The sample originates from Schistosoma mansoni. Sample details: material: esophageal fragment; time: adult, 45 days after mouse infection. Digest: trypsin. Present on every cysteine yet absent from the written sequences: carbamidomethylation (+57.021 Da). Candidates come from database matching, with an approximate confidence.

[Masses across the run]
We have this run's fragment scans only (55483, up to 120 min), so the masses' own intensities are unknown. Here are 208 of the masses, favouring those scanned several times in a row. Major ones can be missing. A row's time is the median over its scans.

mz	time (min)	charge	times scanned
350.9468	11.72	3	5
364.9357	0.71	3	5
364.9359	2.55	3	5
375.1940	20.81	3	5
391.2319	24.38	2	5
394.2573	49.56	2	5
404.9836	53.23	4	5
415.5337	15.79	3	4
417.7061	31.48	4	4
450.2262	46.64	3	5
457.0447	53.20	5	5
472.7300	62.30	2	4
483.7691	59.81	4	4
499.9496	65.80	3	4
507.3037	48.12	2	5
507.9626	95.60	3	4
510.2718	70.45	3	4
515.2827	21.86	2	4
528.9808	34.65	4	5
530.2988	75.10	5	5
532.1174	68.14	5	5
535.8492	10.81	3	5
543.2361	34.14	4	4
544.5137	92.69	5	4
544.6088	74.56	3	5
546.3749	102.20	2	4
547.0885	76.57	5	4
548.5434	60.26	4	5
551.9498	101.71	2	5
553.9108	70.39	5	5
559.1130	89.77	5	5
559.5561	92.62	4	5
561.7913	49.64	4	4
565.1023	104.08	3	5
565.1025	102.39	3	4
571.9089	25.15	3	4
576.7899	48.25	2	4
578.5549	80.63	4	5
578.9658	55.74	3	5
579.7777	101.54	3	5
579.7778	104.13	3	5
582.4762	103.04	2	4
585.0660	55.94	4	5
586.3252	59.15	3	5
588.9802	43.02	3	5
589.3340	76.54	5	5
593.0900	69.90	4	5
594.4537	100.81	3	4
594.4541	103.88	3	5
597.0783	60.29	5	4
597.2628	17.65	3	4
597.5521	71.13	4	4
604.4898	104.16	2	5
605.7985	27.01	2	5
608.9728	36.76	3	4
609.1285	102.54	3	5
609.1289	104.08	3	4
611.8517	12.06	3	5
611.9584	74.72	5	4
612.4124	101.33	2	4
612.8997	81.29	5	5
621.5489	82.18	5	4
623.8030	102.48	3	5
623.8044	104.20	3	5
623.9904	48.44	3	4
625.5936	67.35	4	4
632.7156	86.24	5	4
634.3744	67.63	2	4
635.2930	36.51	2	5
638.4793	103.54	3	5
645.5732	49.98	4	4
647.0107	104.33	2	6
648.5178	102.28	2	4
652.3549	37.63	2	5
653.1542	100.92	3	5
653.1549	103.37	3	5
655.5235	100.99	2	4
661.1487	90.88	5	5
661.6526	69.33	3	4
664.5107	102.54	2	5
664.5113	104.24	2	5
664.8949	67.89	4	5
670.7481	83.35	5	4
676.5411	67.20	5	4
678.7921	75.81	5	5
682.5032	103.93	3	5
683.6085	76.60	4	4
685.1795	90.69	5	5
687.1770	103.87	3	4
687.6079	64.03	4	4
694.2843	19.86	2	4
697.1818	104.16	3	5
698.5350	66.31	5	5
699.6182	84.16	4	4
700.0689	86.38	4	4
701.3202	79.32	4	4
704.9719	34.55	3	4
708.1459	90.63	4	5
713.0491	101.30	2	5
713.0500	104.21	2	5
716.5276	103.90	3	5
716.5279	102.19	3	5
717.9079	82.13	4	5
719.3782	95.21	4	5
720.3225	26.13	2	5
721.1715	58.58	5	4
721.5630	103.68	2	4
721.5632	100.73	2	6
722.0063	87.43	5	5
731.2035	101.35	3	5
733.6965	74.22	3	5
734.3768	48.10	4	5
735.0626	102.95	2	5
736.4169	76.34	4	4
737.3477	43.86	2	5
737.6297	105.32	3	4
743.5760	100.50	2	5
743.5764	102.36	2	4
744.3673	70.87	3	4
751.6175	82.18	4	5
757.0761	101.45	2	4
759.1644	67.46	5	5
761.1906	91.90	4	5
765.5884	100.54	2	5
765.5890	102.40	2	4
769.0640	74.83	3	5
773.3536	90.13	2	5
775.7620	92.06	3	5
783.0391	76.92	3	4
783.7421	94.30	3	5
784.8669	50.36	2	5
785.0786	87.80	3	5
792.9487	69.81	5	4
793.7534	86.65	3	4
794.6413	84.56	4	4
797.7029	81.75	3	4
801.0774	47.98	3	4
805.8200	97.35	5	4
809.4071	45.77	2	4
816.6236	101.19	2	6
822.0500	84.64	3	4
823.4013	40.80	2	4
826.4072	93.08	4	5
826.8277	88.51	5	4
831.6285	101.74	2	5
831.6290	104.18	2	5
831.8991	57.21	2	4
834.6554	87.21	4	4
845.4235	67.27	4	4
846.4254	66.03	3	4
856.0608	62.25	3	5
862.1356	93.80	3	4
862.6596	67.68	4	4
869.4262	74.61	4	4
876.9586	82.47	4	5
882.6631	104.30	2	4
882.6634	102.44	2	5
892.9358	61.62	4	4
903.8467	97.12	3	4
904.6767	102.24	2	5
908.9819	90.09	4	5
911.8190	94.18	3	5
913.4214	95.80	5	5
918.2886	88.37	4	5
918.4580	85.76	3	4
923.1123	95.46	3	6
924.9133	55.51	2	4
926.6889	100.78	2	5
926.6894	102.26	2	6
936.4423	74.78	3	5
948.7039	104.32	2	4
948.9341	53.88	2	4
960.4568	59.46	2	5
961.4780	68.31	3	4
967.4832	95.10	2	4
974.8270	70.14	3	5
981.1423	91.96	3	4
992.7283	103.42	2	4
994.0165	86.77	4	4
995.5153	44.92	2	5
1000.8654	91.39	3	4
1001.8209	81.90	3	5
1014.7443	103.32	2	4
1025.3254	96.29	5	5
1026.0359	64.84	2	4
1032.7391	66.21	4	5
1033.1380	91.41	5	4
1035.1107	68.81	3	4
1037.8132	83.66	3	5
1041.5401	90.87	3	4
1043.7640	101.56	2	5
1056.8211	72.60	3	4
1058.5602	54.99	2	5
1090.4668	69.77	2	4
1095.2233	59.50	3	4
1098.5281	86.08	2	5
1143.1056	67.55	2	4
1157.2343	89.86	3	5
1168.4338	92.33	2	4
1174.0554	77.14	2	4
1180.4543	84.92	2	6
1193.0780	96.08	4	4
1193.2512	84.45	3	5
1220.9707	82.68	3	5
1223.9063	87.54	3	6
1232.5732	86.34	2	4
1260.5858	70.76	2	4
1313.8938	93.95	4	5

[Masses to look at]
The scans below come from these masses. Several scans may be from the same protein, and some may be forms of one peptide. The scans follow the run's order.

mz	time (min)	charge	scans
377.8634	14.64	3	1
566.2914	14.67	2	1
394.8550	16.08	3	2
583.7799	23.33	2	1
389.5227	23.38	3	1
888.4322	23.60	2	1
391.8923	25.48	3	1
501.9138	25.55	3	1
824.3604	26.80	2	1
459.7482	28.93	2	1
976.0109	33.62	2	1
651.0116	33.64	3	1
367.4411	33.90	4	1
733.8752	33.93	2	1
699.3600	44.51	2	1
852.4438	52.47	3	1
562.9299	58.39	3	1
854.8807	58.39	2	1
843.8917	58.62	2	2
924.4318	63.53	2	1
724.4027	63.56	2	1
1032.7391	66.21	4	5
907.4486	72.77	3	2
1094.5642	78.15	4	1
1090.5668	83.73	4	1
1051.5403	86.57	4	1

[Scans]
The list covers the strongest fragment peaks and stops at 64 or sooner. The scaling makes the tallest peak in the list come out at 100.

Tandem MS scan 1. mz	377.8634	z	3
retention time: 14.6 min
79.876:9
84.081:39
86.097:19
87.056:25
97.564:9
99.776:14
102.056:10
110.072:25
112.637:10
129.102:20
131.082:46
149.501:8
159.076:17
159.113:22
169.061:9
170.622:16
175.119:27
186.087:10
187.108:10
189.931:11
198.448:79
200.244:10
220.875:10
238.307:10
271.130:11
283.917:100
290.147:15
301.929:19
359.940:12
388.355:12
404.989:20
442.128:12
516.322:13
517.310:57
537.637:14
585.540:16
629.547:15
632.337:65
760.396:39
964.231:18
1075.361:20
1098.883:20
Likeliest peptide: VSANQDVKDR
Match probability: 0.99
Source protein: Tr-type G domain-containing protein (A0A5K4F8X9)
Peaks accounted for:
84.081: imm K-NH3
87.056: imm N
159.113: a2
175.119: y1
187.108: b2
290.147: y2
517.310: y4
632.337: y5
760.396: y6

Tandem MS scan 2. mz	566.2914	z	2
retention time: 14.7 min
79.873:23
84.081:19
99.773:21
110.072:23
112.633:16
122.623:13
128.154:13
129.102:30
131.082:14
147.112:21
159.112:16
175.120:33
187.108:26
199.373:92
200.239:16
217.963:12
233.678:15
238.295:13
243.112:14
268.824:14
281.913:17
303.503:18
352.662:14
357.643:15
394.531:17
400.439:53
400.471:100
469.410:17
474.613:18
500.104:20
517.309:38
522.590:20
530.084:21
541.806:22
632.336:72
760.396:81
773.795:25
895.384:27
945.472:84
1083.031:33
The same neutral mass as scan 1, at another charge and at about the same time. The peaks in common include scan 1's b2, y1, y4, y5 and y6.
Likeliest peptide: VSANQDVKDR
Match probability: 0.99
Source protein: Tr-type G domain-containing protein (A0A5K4F8X9)
Peaks accounted for:
84.081: imm K-NH3
159.112: a2
175.120: y1
187.108: b2
517.309: y4
632.336: y5
760.396: y6
945.472: y8

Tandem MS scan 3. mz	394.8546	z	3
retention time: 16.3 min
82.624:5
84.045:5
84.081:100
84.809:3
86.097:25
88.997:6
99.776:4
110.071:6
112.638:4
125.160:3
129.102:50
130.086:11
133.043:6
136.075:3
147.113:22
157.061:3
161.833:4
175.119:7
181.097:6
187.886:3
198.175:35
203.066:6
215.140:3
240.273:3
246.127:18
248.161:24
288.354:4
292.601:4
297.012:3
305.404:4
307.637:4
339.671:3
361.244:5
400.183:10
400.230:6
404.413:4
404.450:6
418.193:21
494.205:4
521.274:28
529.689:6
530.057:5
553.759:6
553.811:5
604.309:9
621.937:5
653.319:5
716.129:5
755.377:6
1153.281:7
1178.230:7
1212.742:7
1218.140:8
Likeliest peptide: KSDSPM[Oxidation]CITK
Match probability: 0.99
Source protein: Tr-type G domain-containing protein (A0A5K4F8X9)
Peaks accounted for:
84.081: imm K-NH3
86.097: imm L/I
129.102: y1-H2O
130.086: y1-NH3
133.043: imm C(cam)
147.113: y1
248.161: y2
361.244: y3
400.183: b4-H2O
418.193: b4
521.274: y4
604.309: y5-CH4SO

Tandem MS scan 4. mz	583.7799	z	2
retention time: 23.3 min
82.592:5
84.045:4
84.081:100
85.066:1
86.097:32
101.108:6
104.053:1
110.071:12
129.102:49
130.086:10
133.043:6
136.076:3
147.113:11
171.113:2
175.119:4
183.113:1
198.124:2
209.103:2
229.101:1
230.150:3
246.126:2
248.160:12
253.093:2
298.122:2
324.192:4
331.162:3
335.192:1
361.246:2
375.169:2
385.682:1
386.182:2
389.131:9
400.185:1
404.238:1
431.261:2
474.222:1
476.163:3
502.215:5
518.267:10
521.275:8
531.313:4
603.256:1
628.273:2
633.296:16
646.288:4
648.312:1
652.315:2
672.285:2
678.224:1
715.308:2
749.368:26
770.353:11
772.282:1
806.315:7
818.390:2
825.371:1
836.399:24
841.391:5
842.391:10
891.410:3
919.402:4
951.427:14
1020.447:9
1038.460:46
Compared with scan 3, this peptide measures about 16.00 Da lighter. The peaks in common include that scan's y1, y2, y3 and y4.
Likeliest peptide: KSDSPMCITK
Match probability: 0.99
Source protein: Tr-type G domain-containing protein (A0A5K4F8X9)
Peaks accounted for:
84.081: imm K-NH3
86.097: imm L/I
101.108: a1
104.053: imm M
129.102: y1-H2O
130.086: y1-NH3
133.043: imm C(cam)
147.113: y1
198.124: b2-H2O
229.101: PM internal
230.150: y2-H2O
248.160: y2
331.162: b3
361.246: y3
375.169: CIT internal
389.131: PMC internal
400.185: b4-H2O
476.163: SPMC internal
502.215: b9-NH3++
521.275: y4
628.273: b6-H2O
646.288: b6
652.315: y5
749.368: y6
806.315: b7
818.390: y7-H2O
836.399: y7
891.410: a8
919.402: b8
951.427: y8
1020.447: b9
1038.460: y9

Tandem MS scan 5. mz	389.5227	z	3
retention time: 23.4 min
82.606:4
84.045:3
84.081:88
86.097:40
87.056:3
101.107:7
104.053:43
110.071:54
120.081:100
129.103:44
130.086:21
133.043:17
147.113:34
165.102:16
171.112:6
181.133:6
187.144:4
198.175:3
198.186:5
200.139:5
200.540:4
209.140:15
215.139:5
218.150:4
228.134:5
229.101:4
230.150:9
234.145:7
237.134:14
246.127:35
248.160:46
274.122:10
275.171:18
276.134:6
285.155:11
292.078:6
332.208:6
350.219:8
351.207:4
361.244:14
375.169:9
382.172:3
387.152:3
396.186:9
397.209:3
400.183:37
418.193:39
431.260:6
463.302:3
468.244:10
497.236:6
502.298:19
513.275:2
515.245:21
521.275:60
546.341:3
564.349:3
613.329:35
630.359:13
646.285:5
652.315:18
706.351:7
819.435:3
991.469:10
Same neutral mass as scan 4, in a different charge state and at about the same time. Recurring here: that scan's b6, y1, y2, y3, y4 and y5.
Likeliest peptide: KSDSPMCITK
Match probability: 0.99
Source protein: Tr-type G domain-containing protein (A0A5K4F8X9)
Peaks accounted for:
84.081: imm K-NH3
86.097: imm L/I
101.107: a1
104.053: imm M
129.103: y1-H2O
130.086: y1-NH3
133.043: imm C(cam)
147.113: y1
230.150: y2-H2O
248.160: y2
361.244: y3
375.169: CIT internal
387.152: SDSP internal
400.183: b4-H2O
418.193: b4
497.236: b5-H2O
515.245: b5
521.275: y4
646.285: b6
652.315: y5
Probable second peptide in the scan: HVIITHAYSK, 3+, precursor 390.22. Ions: y2 234.145, b2 237.134, b3 350.219, y3 397.209, b4 463.302, y4 468.244, b5 564.349, y6 706.351, y7 819.435

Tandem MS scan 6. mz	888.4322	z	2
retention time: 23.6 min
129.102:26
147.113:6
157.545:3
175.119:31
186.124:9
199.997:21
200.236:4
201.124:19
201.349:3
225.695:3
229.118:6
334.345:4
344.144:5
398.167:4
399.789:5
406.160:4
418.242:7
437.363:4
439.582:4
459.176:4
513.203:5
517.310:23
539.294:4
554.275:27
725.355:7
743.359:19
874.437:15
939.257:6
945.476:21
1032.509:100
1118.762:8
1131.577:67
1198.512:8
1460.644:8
Likeliest peptide: DIDDGKVSANQDVKDR via the M+1 peak
Match probability: 0.99
Source protein: Tr-type G domain-containing protein (A0A5K4F8X9)
Peaks accounted for:
175.119: y1
186.124: GK internal
201.124: a2
229.118: b2
344.144: b3
418.242: y3
459.176: b4
517.310: y4
743.359: b7
874.437: y7
945.476: y8
1032.509: y9
1131.577: y10

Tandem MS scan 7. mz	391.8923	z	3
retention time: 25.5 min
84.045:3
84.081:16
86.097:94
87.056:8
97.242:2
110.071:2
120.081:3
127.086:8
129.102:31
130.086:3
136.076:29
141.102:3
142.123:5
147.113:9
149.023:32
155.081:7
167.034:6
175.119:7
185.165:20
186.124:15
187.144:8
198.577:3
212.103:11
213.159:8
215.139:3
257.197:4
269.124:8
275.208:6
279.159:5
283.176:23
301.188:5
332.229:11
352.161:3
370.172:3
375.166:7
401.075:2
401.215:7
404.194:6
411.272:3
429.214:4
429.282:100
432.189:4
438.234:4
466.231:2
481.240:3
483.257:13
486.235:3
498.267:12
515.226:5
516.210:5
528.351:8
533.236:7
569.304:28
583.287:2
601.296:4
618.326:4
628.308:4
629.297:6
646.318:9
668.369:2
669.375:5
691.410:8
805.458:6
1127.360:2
Likeliest peptide: ITGPNYVPGKK
Match probability: 0.99
Source protein: Tr-type G domain-containing protein (A0A5K4F8X9)
Peaks accounted for:
84.081: imm K-NH3
86.097: imm L/I
87.056: imm N
127.086: GP-CO internal
129.102: y1-H2O
130.086: y1-NH3
136.076: imm Y
147.113: y1
155.081: GP internal
186.124: GK internal
187.144: a2
212.103: PN internal
215.139: b2
257.197: y2-H2O
269.124: GPN internal
275.208: y2
283.176: PGK internal
332.229: y3
370.172: TGPN internal
375.166: PNY internal
411.272: y4-H2O
429.282: y4
432.189: GPNY internal
466.231: b5-NH3
483.257: b5
528.351: y5
618.326: a6
628.308: b6-H2O
629.297: b6-NH3
646.318: b6
691.410: y6
805.458: y7
Probable second peptide in the scan: IVAPPER, 2+, precursor 391.23. Ions: y1 175.119, b2 213.159, y3 401.215, y4 498.267, y5 569.304, y6 668.369

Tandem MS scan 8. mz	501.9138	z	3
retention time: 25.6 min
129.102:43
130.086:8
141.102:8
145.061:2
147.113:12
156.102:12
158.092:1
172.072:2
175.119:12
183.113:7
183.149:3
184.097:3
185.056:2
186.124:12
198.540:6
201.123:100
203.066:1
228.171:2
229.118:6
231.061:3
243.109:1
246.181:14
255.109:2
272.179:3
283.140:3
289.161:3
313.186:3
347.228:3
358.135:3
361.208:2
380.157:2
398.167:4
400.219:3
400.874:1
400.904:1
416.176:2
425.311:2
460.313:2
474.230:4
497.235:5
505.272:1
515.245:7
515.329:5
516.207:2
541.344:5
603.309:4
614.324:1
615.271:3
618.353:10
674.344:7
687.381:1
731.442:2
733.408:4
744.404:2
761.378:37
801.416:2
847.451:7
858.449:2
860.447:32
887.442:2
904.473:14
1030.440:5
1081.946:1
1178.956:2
Likeliest peptide: DIDDGKVSANQDVK
Match probability: 0.99
Source protein: Tr-type G domain-containing protein (A0A5K4F8X9)
Peaks accounted for:
129.102: y1-H2O
130.086: y1-NH3
147.113: y1
186.124: GK internal
201.123: a2
203.066: DD-CO internal
228.171: y2-H2O
229.118: b2
231.061: DD internal
243.109: NQ internal
246.181: y2
358.135: NQD internal
361.208: y3
400.219: DGKV internal
416.176: DDGK internal
603.309: y5
674.344: y6
761.378: y7
860.447: y8
Probable second peptide in the scan: VGNDGTITVK, 2+, precursor 502.27. Ions: y3 347.228, y4 460.313, y7 733.408, y8 847.451, y9 904.473

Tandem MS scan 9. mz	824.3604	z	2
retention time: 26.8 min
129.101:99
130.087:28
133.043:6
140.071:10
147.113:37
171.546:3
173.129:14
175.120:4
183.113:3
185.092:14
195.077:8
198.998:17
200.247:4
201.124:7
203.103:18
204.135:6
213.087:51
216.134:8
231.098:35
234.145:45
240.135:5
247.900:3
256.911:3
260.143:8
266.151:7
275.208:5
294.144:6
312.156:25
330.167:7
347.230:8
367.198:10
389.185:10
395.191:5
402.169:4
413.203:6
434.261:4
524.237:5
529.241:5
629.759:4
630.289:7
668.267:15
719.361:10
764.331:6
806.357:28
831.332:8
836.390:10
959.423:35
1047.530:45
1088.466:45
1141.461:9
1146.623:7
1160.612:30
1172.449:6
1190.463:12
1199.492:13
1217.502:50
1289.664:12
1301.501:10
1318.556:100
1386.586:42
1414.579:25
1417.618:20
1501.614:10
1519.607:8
Likeliest peptide: none found

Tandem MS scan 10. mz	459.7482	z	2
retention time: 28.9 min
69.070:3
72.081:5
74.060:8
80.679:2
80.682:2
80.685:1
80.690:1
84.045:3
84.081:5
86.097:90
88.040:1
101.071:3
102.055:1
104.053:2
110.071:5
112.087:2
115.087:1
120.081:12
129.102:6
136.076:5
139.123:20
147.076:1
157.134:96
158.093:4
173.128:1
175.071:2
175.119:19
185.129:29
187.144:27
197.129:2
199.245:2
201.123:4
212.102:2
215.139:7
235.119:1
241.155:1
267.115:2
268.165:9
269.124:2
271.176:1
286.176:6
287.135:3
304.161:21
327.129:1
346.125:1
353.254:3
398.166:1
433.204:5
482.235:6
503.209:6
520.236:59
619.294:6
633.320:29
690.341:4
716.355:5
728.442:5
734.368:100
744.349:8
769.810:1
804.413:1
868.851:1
Likeliest peptide: AITLSEER
Match probability: 0.99
Source protein: Tr-type G domain-containing protein (A0A5K4F8X9)
Peaks accounted for:
74.060: imm T
84.045: imm E-H2O
86.097: imm L/I
102.055: imm E
112.087: imm R-NH3
157.134: a2
158.093: y1-NH3
173.128: LS-CO internal
175.119: y1
185.129: b2
187.144: IT-CO internal
197.129: IT-H2O internal
201.123: LS internal
215.139: IT internal
268.165: b3-H2O
286.176: b3
287.135: y2-NH3
304.161: y2
346.125: SEE internal
433.204: y3
503.209: y4-NH3
520.236: y4
633.320: y5
716.355: y6-H2O
734.368: y6

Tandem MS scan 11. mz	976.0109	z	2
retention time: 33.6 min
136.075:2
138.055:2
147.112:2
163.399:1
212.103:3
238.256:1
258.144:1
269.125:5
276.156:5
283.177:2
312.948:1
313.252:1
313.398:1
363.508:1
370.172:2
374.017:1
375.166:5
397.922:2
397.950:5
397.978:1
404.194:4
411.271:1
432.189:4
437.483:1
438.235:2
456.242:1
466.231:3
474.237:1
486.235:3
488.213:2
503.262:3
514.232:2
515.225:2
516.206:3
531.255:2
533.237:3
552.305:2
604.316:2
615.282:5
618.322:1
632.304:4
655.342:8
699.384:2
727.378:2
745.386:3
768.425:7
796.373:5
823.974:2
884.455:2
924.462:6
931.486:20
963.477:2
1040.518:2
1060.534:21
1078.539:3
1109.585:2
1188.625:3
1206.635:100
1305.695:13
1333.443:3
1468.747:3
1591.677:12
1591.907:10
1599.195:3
Compared with scan 7, this peptide measures about 777.35 Da heavier. The peaks in common include scan 7's y1. Moved by the same mass: that scan's y3 to 1109.585 (y9 here), y4 to 1206.635 (y10 here), y5 to 1305.695 (y11 here), y6 to 1468.747 (y12 here).
Likeliest peptide: ITGPNYVPGKKEDLYEK
Match probability: 0.99
Source protein: Tr-type G domain-containing protein (A0A5K4F8X9)
Peaks accounted for:
136.075: imm Y
147.112: y1
212.103: PN internal
258.144: y2-H2O
269.125: GPN internal
276.156: y2
283.177: PGK internal
370.172: TGPN internal
375.166: PNY internal
411.271: PGKK internal
432.189: GPNY internal
466.231: b5-NH3
474.237: PNYV internal
552.305: y4
655.342: PGKKED internal
727.378: b7-H2O
745.386: b7
796.373: y6
924.462: y7
1109.585: y9
1188.625: y10-H2O
1206.635: y10
1305.695: y11
1468.747: y12

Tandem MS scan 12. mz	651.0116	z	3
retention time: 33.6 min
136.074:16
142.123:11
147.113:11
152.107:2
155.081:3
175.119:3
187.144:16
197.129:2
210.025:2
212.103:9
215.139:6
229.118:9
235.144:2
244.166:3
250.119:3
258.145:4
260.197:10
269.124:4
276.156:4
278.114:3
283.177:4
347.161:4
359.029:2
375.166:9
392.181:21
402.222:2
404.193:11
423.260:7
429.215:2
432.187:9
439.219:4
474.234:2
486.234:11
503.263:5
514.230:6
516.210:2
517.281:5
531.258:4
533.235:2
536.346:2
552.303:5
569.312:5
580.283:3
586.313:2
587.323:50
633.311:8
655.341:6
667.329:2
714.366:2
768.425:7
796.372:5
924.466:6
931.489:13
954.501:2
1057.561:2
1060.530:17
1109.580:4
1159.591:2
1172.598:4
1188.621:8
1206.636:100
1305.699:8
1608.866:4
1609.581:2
The same neutral mass as scan 11, at another charge and at about the same time. The peaks in common include that scan's y1, y2, y4, y6, y7, y9, y10 and y11.
Likeliest peptide: ITGPNYVPGKKEDLYEK
Match probability: 0.99
Source protein: Tr-type G domain-containing protein (A0A5K4F8X9)
Peaks accounted for:
136.074: imm Y
147.113: y1
155.081: GP internal
187.144: a2
197.129: b2-H2O
212.103: PN internal
215.139: b2
229.118: DL internal
244.166: a3
250.119: NY-CO internal
258.145: y2-H2O
269.124: GPN internal
276.156: y2
278.114: NY internal
283.177: PGK internal
375.166: PNY internal
392.181: DLY internal
432.187: GPNY internal
439.219: y3
474.234: PNYV internal
552.303: y4
655.341: PGKKED internal
667.329: y5
796.372: y6
924.466: y7
1109.580: y9
1188.621: y10-H2O
1206.636: y10
1305.699: y11

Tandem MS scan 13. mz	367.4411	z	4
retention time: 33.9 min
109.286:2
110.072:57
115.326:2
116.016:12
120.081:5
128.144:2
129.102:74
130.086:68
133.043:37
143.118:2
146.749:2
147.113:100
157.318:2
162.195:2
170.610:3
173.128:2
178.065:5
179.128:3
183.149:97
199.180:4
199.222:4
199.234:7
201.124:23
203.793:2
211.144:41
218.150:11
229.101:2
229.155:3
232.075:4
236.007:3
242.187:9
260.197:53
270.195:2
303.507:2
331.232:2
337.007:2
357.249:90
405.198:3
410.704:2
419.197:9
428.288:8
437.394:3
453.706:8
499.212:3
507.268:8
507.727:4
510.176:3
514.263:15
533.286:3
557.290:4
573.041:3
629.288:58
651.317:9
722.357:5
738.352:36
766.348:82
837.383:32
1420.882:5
Likeliest peptide: DLREDHACIPLK
Match probability: 0.99
Source protein: Tr-type G domain-containing protein (A0A5K4F8X9)
Peaks accounted for:
110.072: imm H
129.102: y1-H2O
130.086: y1-NH3
133.043: imm C(cam)
147.113: y1
179.128: y3++
183.149: IP-CO internal
201.124: a2
211.144: IP internal
232.075: AC internal
242.187: y2-H2O
260.197: y2
357.249: y3
419.197: b7++
499.212: b8++
514.263: b4
629.288: b5
738.352: a6
766.348: b6
837.383: b7

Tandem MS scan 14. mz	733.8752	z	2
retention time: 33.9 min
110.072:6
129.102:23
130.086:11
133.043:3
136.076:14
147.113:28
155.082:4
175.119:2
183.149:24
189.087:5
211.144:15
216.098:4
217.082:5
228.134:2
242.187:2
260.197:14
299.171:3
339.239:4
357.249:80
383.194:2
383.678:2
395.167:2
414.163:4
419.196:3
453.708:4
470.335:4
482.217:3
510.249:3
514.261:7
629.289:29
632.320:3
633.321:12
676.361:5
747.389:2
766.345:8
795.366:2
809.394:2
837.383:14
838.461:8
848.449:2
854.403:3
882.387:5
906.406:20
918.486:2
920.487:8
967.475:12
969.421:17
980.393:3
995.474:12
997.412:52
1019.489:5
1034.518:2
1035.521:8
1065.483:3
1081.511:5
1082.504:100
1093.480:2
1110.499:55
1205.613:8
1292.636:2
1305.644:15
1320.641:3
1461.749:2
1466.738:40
Same neutral mass as scan 13, at another charge and at about the same time. Recurring here: scan 13's b4, b5, b6, b7, b7++, y1, y2 and y3.
Likeliest peptide: DLREDHACIPLK
Match probability: 0.99
Source protein: Tr-type G domain-containing protein (A0A5K4F8X9)
Peaks accounted for:
110.072: imm H
129.102: y1-H2O
130.086: y1-NH3
133.043: imm C(cam)
147.113: y1
183.149: IP-CO internal
211.144: IP internal
242.187: y2-H2O
260.197: y2
339.239: y3-H2O
357.249: y3
383.678: b6++
419.196: b7++
470.335: y4
482.217: HACI internal
514.261: b4
629.289: b5
676.361: y11++
766.345: b6
809.394: a7
837.383: b7
838.461: y7
969.421: a8
980.393: b8-NH3
997.412: b8
1082.504: a9
1093.480: b9-NH3
1110.499: b9
1292.636: a11
1320.641: b11
1466.738: parent

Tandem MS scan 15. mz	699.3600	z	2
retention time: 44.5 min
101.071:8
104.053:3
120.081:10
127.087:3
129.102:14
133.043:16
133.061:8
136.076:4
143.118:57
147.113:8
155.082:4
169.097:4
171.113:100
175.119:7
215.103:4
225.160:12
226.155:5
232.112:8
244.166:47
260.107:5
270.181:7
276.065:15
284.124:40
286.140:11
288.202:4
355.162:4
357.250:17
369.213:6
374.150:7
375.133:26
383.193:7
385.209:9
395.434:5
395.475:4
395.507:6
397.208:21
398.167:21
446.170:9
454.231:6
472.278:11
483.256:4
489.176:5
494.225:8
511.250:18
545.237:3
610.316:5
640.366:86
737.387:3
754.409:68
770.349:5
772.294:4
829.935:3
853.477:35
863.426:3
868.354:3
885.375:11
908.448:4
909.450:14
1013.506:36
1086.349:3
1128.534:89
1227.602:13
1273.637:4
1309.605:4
Likeliest peptide: VAVDCVNPADLPK
Match probability: 0.99
Source protein: Tr-type G domain-containing protein (A0A5K4F8X9)
Peaks accounted for:
129.102: y1-H2O
133.043: imm C(cam)
143.118: a2
147.113: y1
169.097: PA internal
171.113: b2
215.103: VD internal
226.155: y2-H2O
232.112: CV-CO internal
244.166: y2
260.107: CV internal
270.181: b3
276.065: DC internal
284.124: PAD internal
286.140: AVD internal
357.250: y3
374.150: CVN internal
375.133: VDC internal
385.209: b4
397.208: PADL internal
398.167: NPAD internal
446.170: AVDC internal
472.278: y4
489.176: DCVN internal
545.237: b5
640.366: y6
737.387: y7-NH3
754.409: y7
853.477: y8
1013.506: y9
1128.534: y10
1227.602: y11

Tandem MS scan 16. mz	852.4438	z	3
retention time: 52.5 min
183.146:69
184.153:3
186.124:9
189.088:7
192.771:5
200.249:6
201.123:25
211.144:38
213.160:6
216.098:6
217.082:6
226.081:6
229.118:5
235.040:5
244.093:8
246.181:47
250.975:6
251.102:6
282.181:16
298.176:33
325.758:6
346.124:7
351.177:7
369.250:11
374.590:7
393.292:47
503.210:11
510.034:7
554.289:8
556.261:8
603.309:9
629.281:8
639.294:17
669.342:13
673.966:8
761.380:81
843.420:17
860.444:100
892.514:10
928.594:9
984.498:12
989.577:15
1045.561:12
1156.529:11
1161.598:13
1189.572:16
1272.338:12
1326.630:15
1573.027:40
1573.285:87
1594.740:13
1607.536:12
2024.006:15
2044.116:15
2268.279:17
Compared with scan 8, the neutral mass is about 1051.59 Da heavier. The peaks in common include scan 8's y2, y5, y7 and y8.
Likeliest peptide: ALPLSEELAKDIDDGKVSANQDVK
Match probability: 0.90
Source protein: Tr-type G domain-containing protein (A0A5K4F8X9)
Peaks accounted for:
246.181: y2
282.181: b3
298.176: PLS internal
346.124: SEE internal
556.261: PLSEE internal
603.309: y5
669.342: PLSEEL internal
761.380: y7
843.420: y8-NH3
860.444: y8
1045.561: y10

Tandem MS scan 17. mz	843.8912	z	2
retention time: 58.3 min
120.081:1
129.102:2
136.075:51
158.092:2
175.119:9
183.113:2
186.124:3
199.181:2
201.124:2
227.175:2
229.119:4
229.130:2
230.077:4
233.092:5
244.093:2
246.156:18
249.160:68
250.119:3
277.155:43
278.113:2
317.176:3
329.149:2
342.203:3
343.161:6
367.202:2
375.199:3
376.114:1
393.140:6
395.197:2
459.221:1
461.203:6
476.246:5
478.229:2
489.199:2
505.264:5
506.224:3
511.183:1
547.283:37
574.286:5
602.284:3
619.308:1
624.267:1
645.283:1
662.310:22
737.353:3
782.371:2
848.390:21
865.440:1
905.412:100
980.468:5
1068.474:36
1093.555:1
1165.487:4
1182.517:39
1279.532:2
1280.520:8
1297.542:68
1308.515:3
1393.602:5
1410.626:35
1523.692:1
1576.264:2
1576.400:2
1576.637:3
Likeliest peptide: YLIDNYGWDATEAR
Match probability: 0.99
Source protein: Tr-type G domain-containing protein (A0A5K4F8X9)
Peaks accounted for:
136.075: imm Y
158.092: y1-NH3
175.119: y1
199.181: LI-CO internal
201.124: ID-CO internal
227.175: LI internal
229.119: ID internal
229.130: y2-NH3
230.077: DN internal
246.156: y2
249.160: a2
250.119: NY-CO internal
277.155: b2
278.113: NY internal
342.203: LID internal
343.161: IDN internal
375.199: y3
393.140: DNY internal
459.221: y4-NH3
476.246: y4
505.264: b4
506.224: IDNY internal
547.283: y5
602.284: b5-NH3
619.308: b5
645.283: y6-NH3
662.310: y6
782.371: b6
848.390: y7
905.412: y8
1068.474: y9
1165.487: y10-NH3
1182.517: y10
1279.532: y11-H2O
1280.520: y11-NH3
1297.542: y11
1393.602: y12-NH3
1410.626: y12

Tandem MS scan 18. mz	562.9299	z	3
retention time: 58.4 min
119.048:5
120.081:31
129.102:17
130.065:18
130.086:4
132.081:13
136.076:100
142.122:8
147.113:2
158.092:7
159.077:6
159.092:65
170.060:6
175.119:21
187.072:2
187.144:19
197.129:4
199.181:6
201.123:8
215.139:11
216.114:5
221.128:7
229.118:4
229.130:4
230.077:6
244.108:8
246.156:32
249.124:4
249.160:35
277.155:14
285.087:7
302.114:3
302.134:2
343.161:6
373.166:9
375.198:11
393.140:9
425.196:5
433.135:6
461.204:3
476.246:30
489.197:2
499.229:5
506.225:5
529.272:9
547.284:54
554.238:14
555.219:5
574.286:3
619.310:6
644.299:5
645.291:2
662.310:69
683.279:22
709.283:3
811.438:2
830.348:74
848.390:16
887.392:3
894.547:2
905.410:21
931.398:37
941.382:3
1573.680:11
The same neutral mass as scan 17, in a different charge state and at about the same time. Recurring here: that scan's y1, y2, y3, y4, y5, y6, y7 and y8.
Likeliest peptide: YLIDNYGWDATEAR
Match probability: 0.99
Source protein: Tr-type G domain-containing protein (A0A5K4F8X9)
Peaks accounted for:
136.076: imm Y
158.092: y1-NH3
159.077: DA-CO internal
159.092: imm W
175.119: y1
187.072: DA internal
201.123: ID-CO internal
216.114: GW-CO internal
229.118: ID internal
229.130: y2-NH3
230.077: DN internal
244.108: GW internal
246.156: y2
249.160: a2
277.155: b2
302.114: WD internal
302.134: ATE internal
343.161: IDN internal
375.198: y3
393.140: DNY internal
476.246: y4
506.225: IDNY internal
529.272: y5-H2O
547.284: y5
619.310: b5
644.299: y6-H2O
662.310: y6
848.390: y7
905.410: y8

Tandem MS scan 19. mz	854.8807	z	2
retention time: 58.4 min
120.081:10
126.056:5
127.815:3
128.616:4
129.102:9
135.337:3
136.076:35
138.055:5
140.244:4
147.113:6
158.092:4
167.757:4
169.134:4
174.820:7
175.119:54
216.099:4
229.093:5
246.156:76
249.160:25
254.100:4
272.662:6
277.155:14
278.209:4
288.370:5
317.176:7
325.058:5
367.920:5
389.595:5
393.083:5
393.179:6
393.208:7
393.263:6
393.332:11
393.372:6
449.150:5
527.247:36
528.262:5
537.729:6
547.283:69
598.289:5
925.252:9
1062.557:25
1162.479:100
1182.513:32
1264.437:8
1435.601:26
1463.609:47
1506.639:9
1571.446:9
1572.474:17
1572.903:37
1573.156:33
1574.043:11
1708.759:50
Likeliest peptide: YLIDNYGWDATEAR + a sodium ion in place of a proton (+21.982 Da) (site open)
Match probability: 0.30
Other contenders: other (prob. 0.70)
Source protein: Tr-type G domain-containing protein (A0A5K4F8X9), if the peptide is right
Peaks accounted for:
136.076: imm Y
158.092: y1-NH3
175.119: y1
246.156: y2
249.160: a2
277.155: b2
527.247: b4
547.283: y5
1162.479: b9
1182.513: y10
1463.609: b12
1708.759: parent

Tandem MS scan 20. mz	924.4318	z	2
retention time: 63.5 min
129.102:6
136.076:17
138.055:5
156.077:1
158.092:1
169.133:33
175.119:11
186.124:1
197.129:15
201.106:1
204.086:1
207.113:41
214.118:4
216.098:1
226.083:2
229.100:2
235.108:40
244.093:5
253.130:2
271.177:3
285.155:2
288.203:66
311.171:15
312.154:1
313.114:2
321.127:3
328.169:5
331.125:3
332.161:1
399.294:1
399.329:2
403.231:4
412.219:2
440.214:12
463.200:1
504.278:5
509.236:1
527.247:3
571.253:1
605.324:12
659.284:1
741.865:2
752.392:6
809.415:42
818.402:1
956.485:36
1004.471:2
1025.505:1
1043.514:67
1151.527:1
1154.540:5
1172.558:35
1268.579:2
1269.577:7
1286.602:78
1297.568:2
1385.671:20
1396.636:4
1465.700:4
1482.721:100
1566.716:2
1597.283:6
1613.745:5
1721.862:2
Likeliest peptide: AYMPVNESFGFTTDLR
Match probability: 0.99
Source protein: Tr-type G domain-containing protein (A0A5K4F8X9)
Peaks accounted for:
136.076: imm Y
158.092: y1-NH3
169.133: PV-CO internal
175.119: y1
197.129: PV internal
201.106: MP-CO internal
207.113: a2
216.098: NE-CO internal
226.083: NE-H2O internal
229.100: MP internal
235.108: b2
244.093: NE internal
271.177: y2-NH3
288.203: y2
311.171: PVN internal
313.114: NES-H2O internal
328.169: MPV internal
331.125: NES internal
403.231: y3
440.214: PVNE internal
463.200: b4
504.278: y4
527.247: PVNES internal
605.324: y5
659.284: b6-NH3
741.865: y13++
752.392: y6
809.415: y7
956.485: y8
1025.505: y9-H2O
1043.514: y9
1154.540: y10-H2O
1172.558: y10
1268.579: y11-H2O
1269.577: y11-NH3
1286.602: y11
1385.671: y12
1465.700: y13-NH3
1482.721: y13
Probable second peptide in the scan: NVAIHLPVDFVTADKFADDANTEIR, 3+, precursor 924.47. Ions: b2 214.118, b3 285.155, y7 818.402, y9 1004.471, y10 1151.527

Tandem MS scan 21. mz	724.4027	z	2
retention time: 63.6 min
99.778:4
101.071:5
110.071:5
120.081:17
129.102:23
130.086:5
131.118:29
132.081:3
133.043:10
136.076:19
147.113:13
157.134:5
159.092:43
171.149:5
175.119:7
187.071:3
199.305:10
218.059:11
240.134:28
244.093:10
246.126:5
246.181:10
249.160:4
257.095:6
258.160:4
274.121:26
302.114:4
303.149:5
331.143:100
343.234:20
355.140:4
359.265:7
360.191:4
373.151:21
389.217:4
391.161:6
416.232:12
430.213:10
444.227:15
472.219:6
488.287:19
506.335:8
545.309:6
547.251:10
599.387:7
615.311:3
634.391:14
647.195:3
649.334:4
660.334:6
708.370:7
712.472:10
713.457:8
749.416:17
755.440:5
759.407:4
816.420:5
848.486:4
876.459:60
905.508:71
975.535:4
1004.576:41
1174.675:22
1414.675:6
Likeliest peptide: ICGLVGVDQFIVK
Match probability: 0.99
Source protein: Tr-type G domain-containing protein (A0A5K4F8X9)
Peaks accounted for:
101.071: imm Q
120.081: imm F
129.102: y1-H2O
130.086: y1-NH3
133.043: imm C(cam)
147.113: y1
218.059: CG internal
244.093: DQ internal
246.126: a2
246.181: y2
274.121: b2
303.149: a3
331.143: b3
359.265: y3
389.217: QFI internal
391.161: DQF internal
416.232: y7-NH3++
430.213: CGLV internal
444.227: b4
488.287: QFIV internal
506.335: y4
634.391: y5
749.416: y6
848.486: y7
905.508: y8
1004.576: y9
1174.675: y11

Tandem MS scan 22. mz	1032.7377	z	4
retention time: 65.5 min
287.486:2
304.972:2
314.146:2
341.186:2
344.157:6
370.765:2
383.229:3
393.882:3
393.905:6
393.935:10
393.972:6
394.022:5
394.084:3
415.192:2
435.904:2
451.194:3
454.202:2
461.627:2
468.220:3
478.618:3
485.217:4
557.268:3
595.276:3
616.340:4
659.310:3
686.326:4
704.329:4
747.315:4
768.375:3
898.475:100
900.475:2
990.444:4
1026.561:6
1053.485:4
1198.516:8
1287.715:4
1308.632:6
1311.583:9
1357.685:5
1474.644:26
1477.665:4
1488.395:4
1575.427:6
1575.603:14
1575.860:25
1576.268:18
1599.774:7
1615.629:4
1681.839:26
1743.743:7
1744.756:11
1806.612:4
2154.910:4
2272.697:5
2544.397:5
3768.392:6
Likeliest peptide: AATGGQAFPQCVFDHWQIYPGDPLDENSKPGQAVAEAR
Match probability: 0.60
Other contenders: other (prob. 0.40)
Source protein: Tr-type G domain-containing protein (A0A5K4F8X9), if the peptide is right
Peaks accounted for:
314.146: GGQA internal
344.157: TGGQ internal
468.220: b6-H2O
485.217: PQCV internal
557.268: b7
616.340: y6
686.326: b8-H2O
704.329: b8
747.315: PQCVFD internal
898.475: y9
1026.561: y10
1681.839: y16

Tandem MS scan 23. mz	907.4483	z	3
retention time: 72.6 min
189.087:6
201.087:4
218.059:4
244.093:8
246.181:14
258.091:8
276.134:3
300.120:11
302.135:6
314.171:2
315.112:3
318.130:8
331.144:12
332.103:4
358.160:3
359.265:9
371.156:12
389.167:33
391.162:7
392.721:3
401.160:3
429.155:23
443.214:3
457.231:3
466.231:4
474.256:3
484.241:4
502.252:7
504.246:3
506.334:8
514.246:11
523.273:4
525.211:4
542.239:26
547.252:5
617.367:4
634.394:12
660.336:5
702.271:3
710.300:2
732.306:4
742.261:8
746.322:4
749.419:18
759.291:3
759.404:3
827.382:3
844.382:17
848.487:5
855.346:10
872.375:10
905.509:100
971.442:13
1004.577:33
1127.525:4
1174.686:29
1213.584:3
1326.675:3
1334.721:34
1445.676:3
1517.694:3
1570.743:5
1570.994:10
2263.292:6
Relative to scan 21, the neutral mass is about 1272.53 Da heavier. Recurring here: that scan's y3, y4, y5, y6, y7, y8, y9 and y11.
Likeliest peptide: STEAIEDVPCGNICGLVGVDQFIVK
Match probability: 0.99
Source protein: Tr-type G domain-containing protein (A0A5K4F8X9)
Peaks accounted for:
189.087: b2
201.087: EA internal
218.059: CG internal
244.093: DQ internal
246.181: y2
258.091: PC internal
276.134: QF internal
300.120: b3-H2O
302.135: TEA internal
314.171: EAI internal
315.112: PCG internal
318.130: b3
331.144: ICG internal
332.103: CGN internal
358.160: IED internal
359.265: y3
371.156: b4-H2O
389.167: b4
391.162: DQF internal
429.155: PCGN internal
443.214: EAIE internal
457.231: IEDV internal
474.256: a5
484.241: b5-H2O
502.252: b5
504.246: DQFI internal
506.334: y4
542.239: PCGNI internal
617.367: y5-NH3
634.394: y5
702.271: PCGNIC internal
746.322: b7
749.419: y6
827.382: b8-H2O
848.487: y7
905.509: y8
1004.577: y9
1174.686: y11
1334.721: y12

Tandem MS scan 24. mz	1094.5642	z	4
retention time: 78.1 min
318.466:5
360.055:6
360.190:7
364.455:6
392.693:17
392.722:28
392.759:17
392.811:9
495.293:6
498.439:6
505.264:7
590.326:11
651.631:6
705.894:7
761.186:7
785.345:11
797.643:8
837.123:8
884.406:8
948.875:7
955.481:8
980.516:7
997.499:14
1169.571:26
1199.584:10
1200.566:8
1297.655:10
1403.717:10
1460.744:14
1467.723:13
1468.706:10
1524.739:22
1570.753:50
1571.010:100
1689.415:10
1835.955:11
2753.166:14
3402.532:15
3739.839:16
Likeliest peptide: RCFYASVLTAKPCLLEPVYLVEIQGPATAM[Oxidation]GGIYSTLNR
Match probability: 0.90
Source protein: Tr-type G domain-containing protein (A0A5K4F8X9)
Peaks accounted for:
360.190: PVY internal
505.264: YLVE internal
590.326: y5
785.345: b6
884.406: b7
955.481: b16++
980.516: y9
997.499: b8
1169.571: b10
1297.655: b11
1403.717: y14-CH4SO
1460.744: y15-CH4SO
1467.723: y14
1524.739: y15

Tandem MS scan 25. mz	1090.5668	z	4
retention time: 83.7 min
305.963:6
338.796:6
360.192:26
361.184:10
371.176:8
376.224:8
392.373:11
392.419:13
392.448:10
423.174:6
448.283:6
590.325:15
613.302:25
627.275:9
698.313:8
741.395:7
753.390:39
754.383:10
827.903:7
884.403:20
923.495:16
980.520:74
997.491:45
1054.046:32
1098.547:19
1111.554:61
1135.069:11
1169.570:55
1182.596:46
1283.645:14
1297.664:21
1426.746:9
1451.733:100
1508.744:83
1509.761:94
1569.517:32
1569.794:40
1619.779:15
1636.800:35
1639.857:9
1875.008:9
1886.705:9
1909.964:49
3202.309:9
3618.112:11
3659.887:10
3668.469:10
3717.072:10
Relative to scan 24, this peptide measures about 15.99 Da lighter. Shared peaks include scan 24's b7, b8, b10, b11, y5 and y9. Shifted by that mass: that scan's y14 to 1451.733, y15 to 1508.744.
Likeliest peptide: RCFYASVLTAKPCLLEPVYLVEIQGPATAMGGIYSTLNR
Match probability: 0.99
Source protein: Tr-type G domain-containing protein (A0A5K4F8X9)
Peaks accounted for:
360.192: PVY internal
371.176: PCL internal
376.224: VYL internal
590.325: y5
613.302: PCLLE internal
627.275: b4
698.313: b5
753.390: y6
884.403: b7
923.495: y8
980.520: y9
997.491: b8
1098.547: b9
1111.554: y10
1135.069: b19++
1169.570: b10
1182.596: y11
1283.645: y12
1297.664: b11
1451.733: y14
1508.744: y15
1619.779: y16-NH3
1636.800: y16
1909.964: b16

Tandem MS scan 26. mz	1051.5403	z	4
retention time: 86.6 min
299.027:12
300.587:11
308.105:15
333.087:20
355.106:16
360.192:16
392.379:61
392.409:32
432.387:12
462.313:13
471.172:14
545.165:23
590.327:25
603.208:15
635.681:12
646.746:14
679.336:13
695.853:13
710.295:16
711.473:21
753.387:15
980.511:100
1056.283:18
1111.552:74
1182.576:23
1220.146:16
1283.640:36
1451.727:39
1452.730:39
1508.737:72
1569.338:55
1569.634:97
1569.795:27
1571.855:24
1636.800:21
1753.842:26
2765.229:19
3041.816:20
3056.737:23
Against scan 25, this peptide measures about 156.11 Da lighter. The peaks in common include scan 25's y6, y9, y10, y11, y12, y14, y15 and y16. Moved by the same mass: that scan's b4 to 471.172 (b3 here), b16 to 1753.842 (b15 here).
Likeliest peptide: CFYASVLTAKPCLLEPVYLVEIQGPATAMGGIYSTLNR
Match probability: 0.90
Source protein: Tr-type G domain-containing protein (A0A5K4F8X9)
Peaks accounted for:
308.105: b2
360.192: PVY internal
471.172: b3
590.327: y5
710.295: b6-H2O
753.387: y6
980.511: y9
1111.552: y10
1182.576: y11
1283.640: y12
1451.727: y14
1452.730: y14 M+1
1508.737: y15
1636.800: y16
1753.842: b15

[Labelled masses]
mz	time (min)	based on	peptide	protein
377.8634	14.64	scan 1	VSANQDVKDR	Tr-type G domain-containing protein (A0A5K4F8X9)
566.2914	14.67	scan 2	VSANQDVKDR	Tr-type G domain-containing protein (A0A5K4F8X9)
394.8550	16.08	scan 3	KSDSPM[Oxidation]CITK	Tr-type G domain-containing protein (A0A5K4F8X9)
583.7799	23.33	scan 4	KSDSPMCITK	Tr-type G domain-containing protein (A0A5K4F8X9)
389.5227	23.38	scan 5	KSDSPMCITK	Tr-type G domain-containing protein (A0A5K4F8X9)
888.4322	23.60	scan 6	DIDDGKVSANQDVKDR via the M+1 peak	Tr-type G domain-containing protein (A0A5K4F8X9)
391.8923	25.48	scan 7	ITGPNYVPGKK	Tr-type G domain-containing protein (A0A5K4F8X9)
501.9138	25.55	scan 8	DIDDGKVSANQDVK	Tr-type G domain-containing protein (A0A5K4F8X9)
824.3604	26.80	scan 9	unknown	-
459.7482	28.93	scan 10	AITLSEER	Tr-type G domain-containing protein (A0A5K4F8X9)
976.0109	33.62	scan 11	ITGPNYVPGKKEDLYEK	Tr-type G domain-containing protein (A0A5K4F8X9)
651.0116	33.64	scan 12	ITGPNYVPGKKEDLYEK	Tr-type G domain-containing protein (A0A5K4F8X9)
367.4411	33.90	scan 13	DLREDHACIPLK	Tr-type G domain-containing protein (A0A5K4F8X9)
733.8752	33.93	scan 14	DLREDHACIPLK	Tr-type G domain-containing protein (A0A5K4F8X9)
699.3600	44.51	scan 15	VAVDCVNPADLPK	Tr-type G domain-containing protein (A0A5K4F8X9)
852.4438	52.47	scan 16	ALPLSEELAKDIDDGKVSANQDVK	Tr-type G domain-containing protein (A0A5K4F8X9)
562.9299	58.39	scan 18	YLIDNYGWDATEAR	Tr-type G domain-containing protein (A0A5K4F8X9)
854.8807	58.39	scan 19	YLIDNYGWDATEAR plus a sodium ion in place of a proton (+21.982 Da), site not determined (only a guess)	Tr-type G domain-containing protein (A0A5K4F8X9), if the peptide is right
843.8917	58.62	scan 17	YLIDNYGWDATEAR	Tr-type G domain-containing protein (A0A5K4F8X9)
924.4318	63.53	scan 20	AYMPVNESFGFTTDLR	Tr-type G domain-containing protein (A0A5K4F8X9)
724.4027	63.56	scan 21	ICGLVGVDQFIVK	Tr-type G domain-containing protein (A0A5K4F8X9)
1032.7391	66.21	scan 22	AATGGQAFPQCVFDHWQIYPGDPLDENSKPGQAVAEAR (uncertain)	Tr-type G domain-containing protein (A0A5K4F8X9), if the peptide is right
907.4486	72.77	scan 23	STEAIEDVPCGNICGLVGVDQFIVK	Tr-type G domain-containing protein (A0A5K4F8X9)
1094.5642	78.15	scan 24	RCFYASVLTAKPCLLEPVYLVEIQGPATAM[Oxidation]GGIYSTLNR	Tr-type G domain-containing protein (A0A5K4F8X9)
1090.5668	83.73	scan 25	RCFYASVLTAKPCLLEPVYLVEIQGPATAMGGIYSTLNR	Tr-type G domain-containing protein (A0A5K4F8X9)
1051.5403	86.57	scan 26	CFYASVLTAKPCLLEPVYLVEIQGPATAMGGIYSTLNR	Tr-type G domain-containing protein (A0A5K4F8X9)

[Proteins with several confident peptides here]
- Scans 1, 2, 3, 4, 5, 6, 7, 8, 10, 11, 12, 13, 14, 15, 16, 17, 18, 20, 21, 23, 24, 25 and 26: 16 peptides of Tr-type G domain-containing protein (A0A5K4F8X9). These scans cover residues 421-437, 449-473, 499-511, 552-563, 598-623, 626-639, 719-757 and 760-793 of its 850 residues. Scans 19 and 22 may belong here too.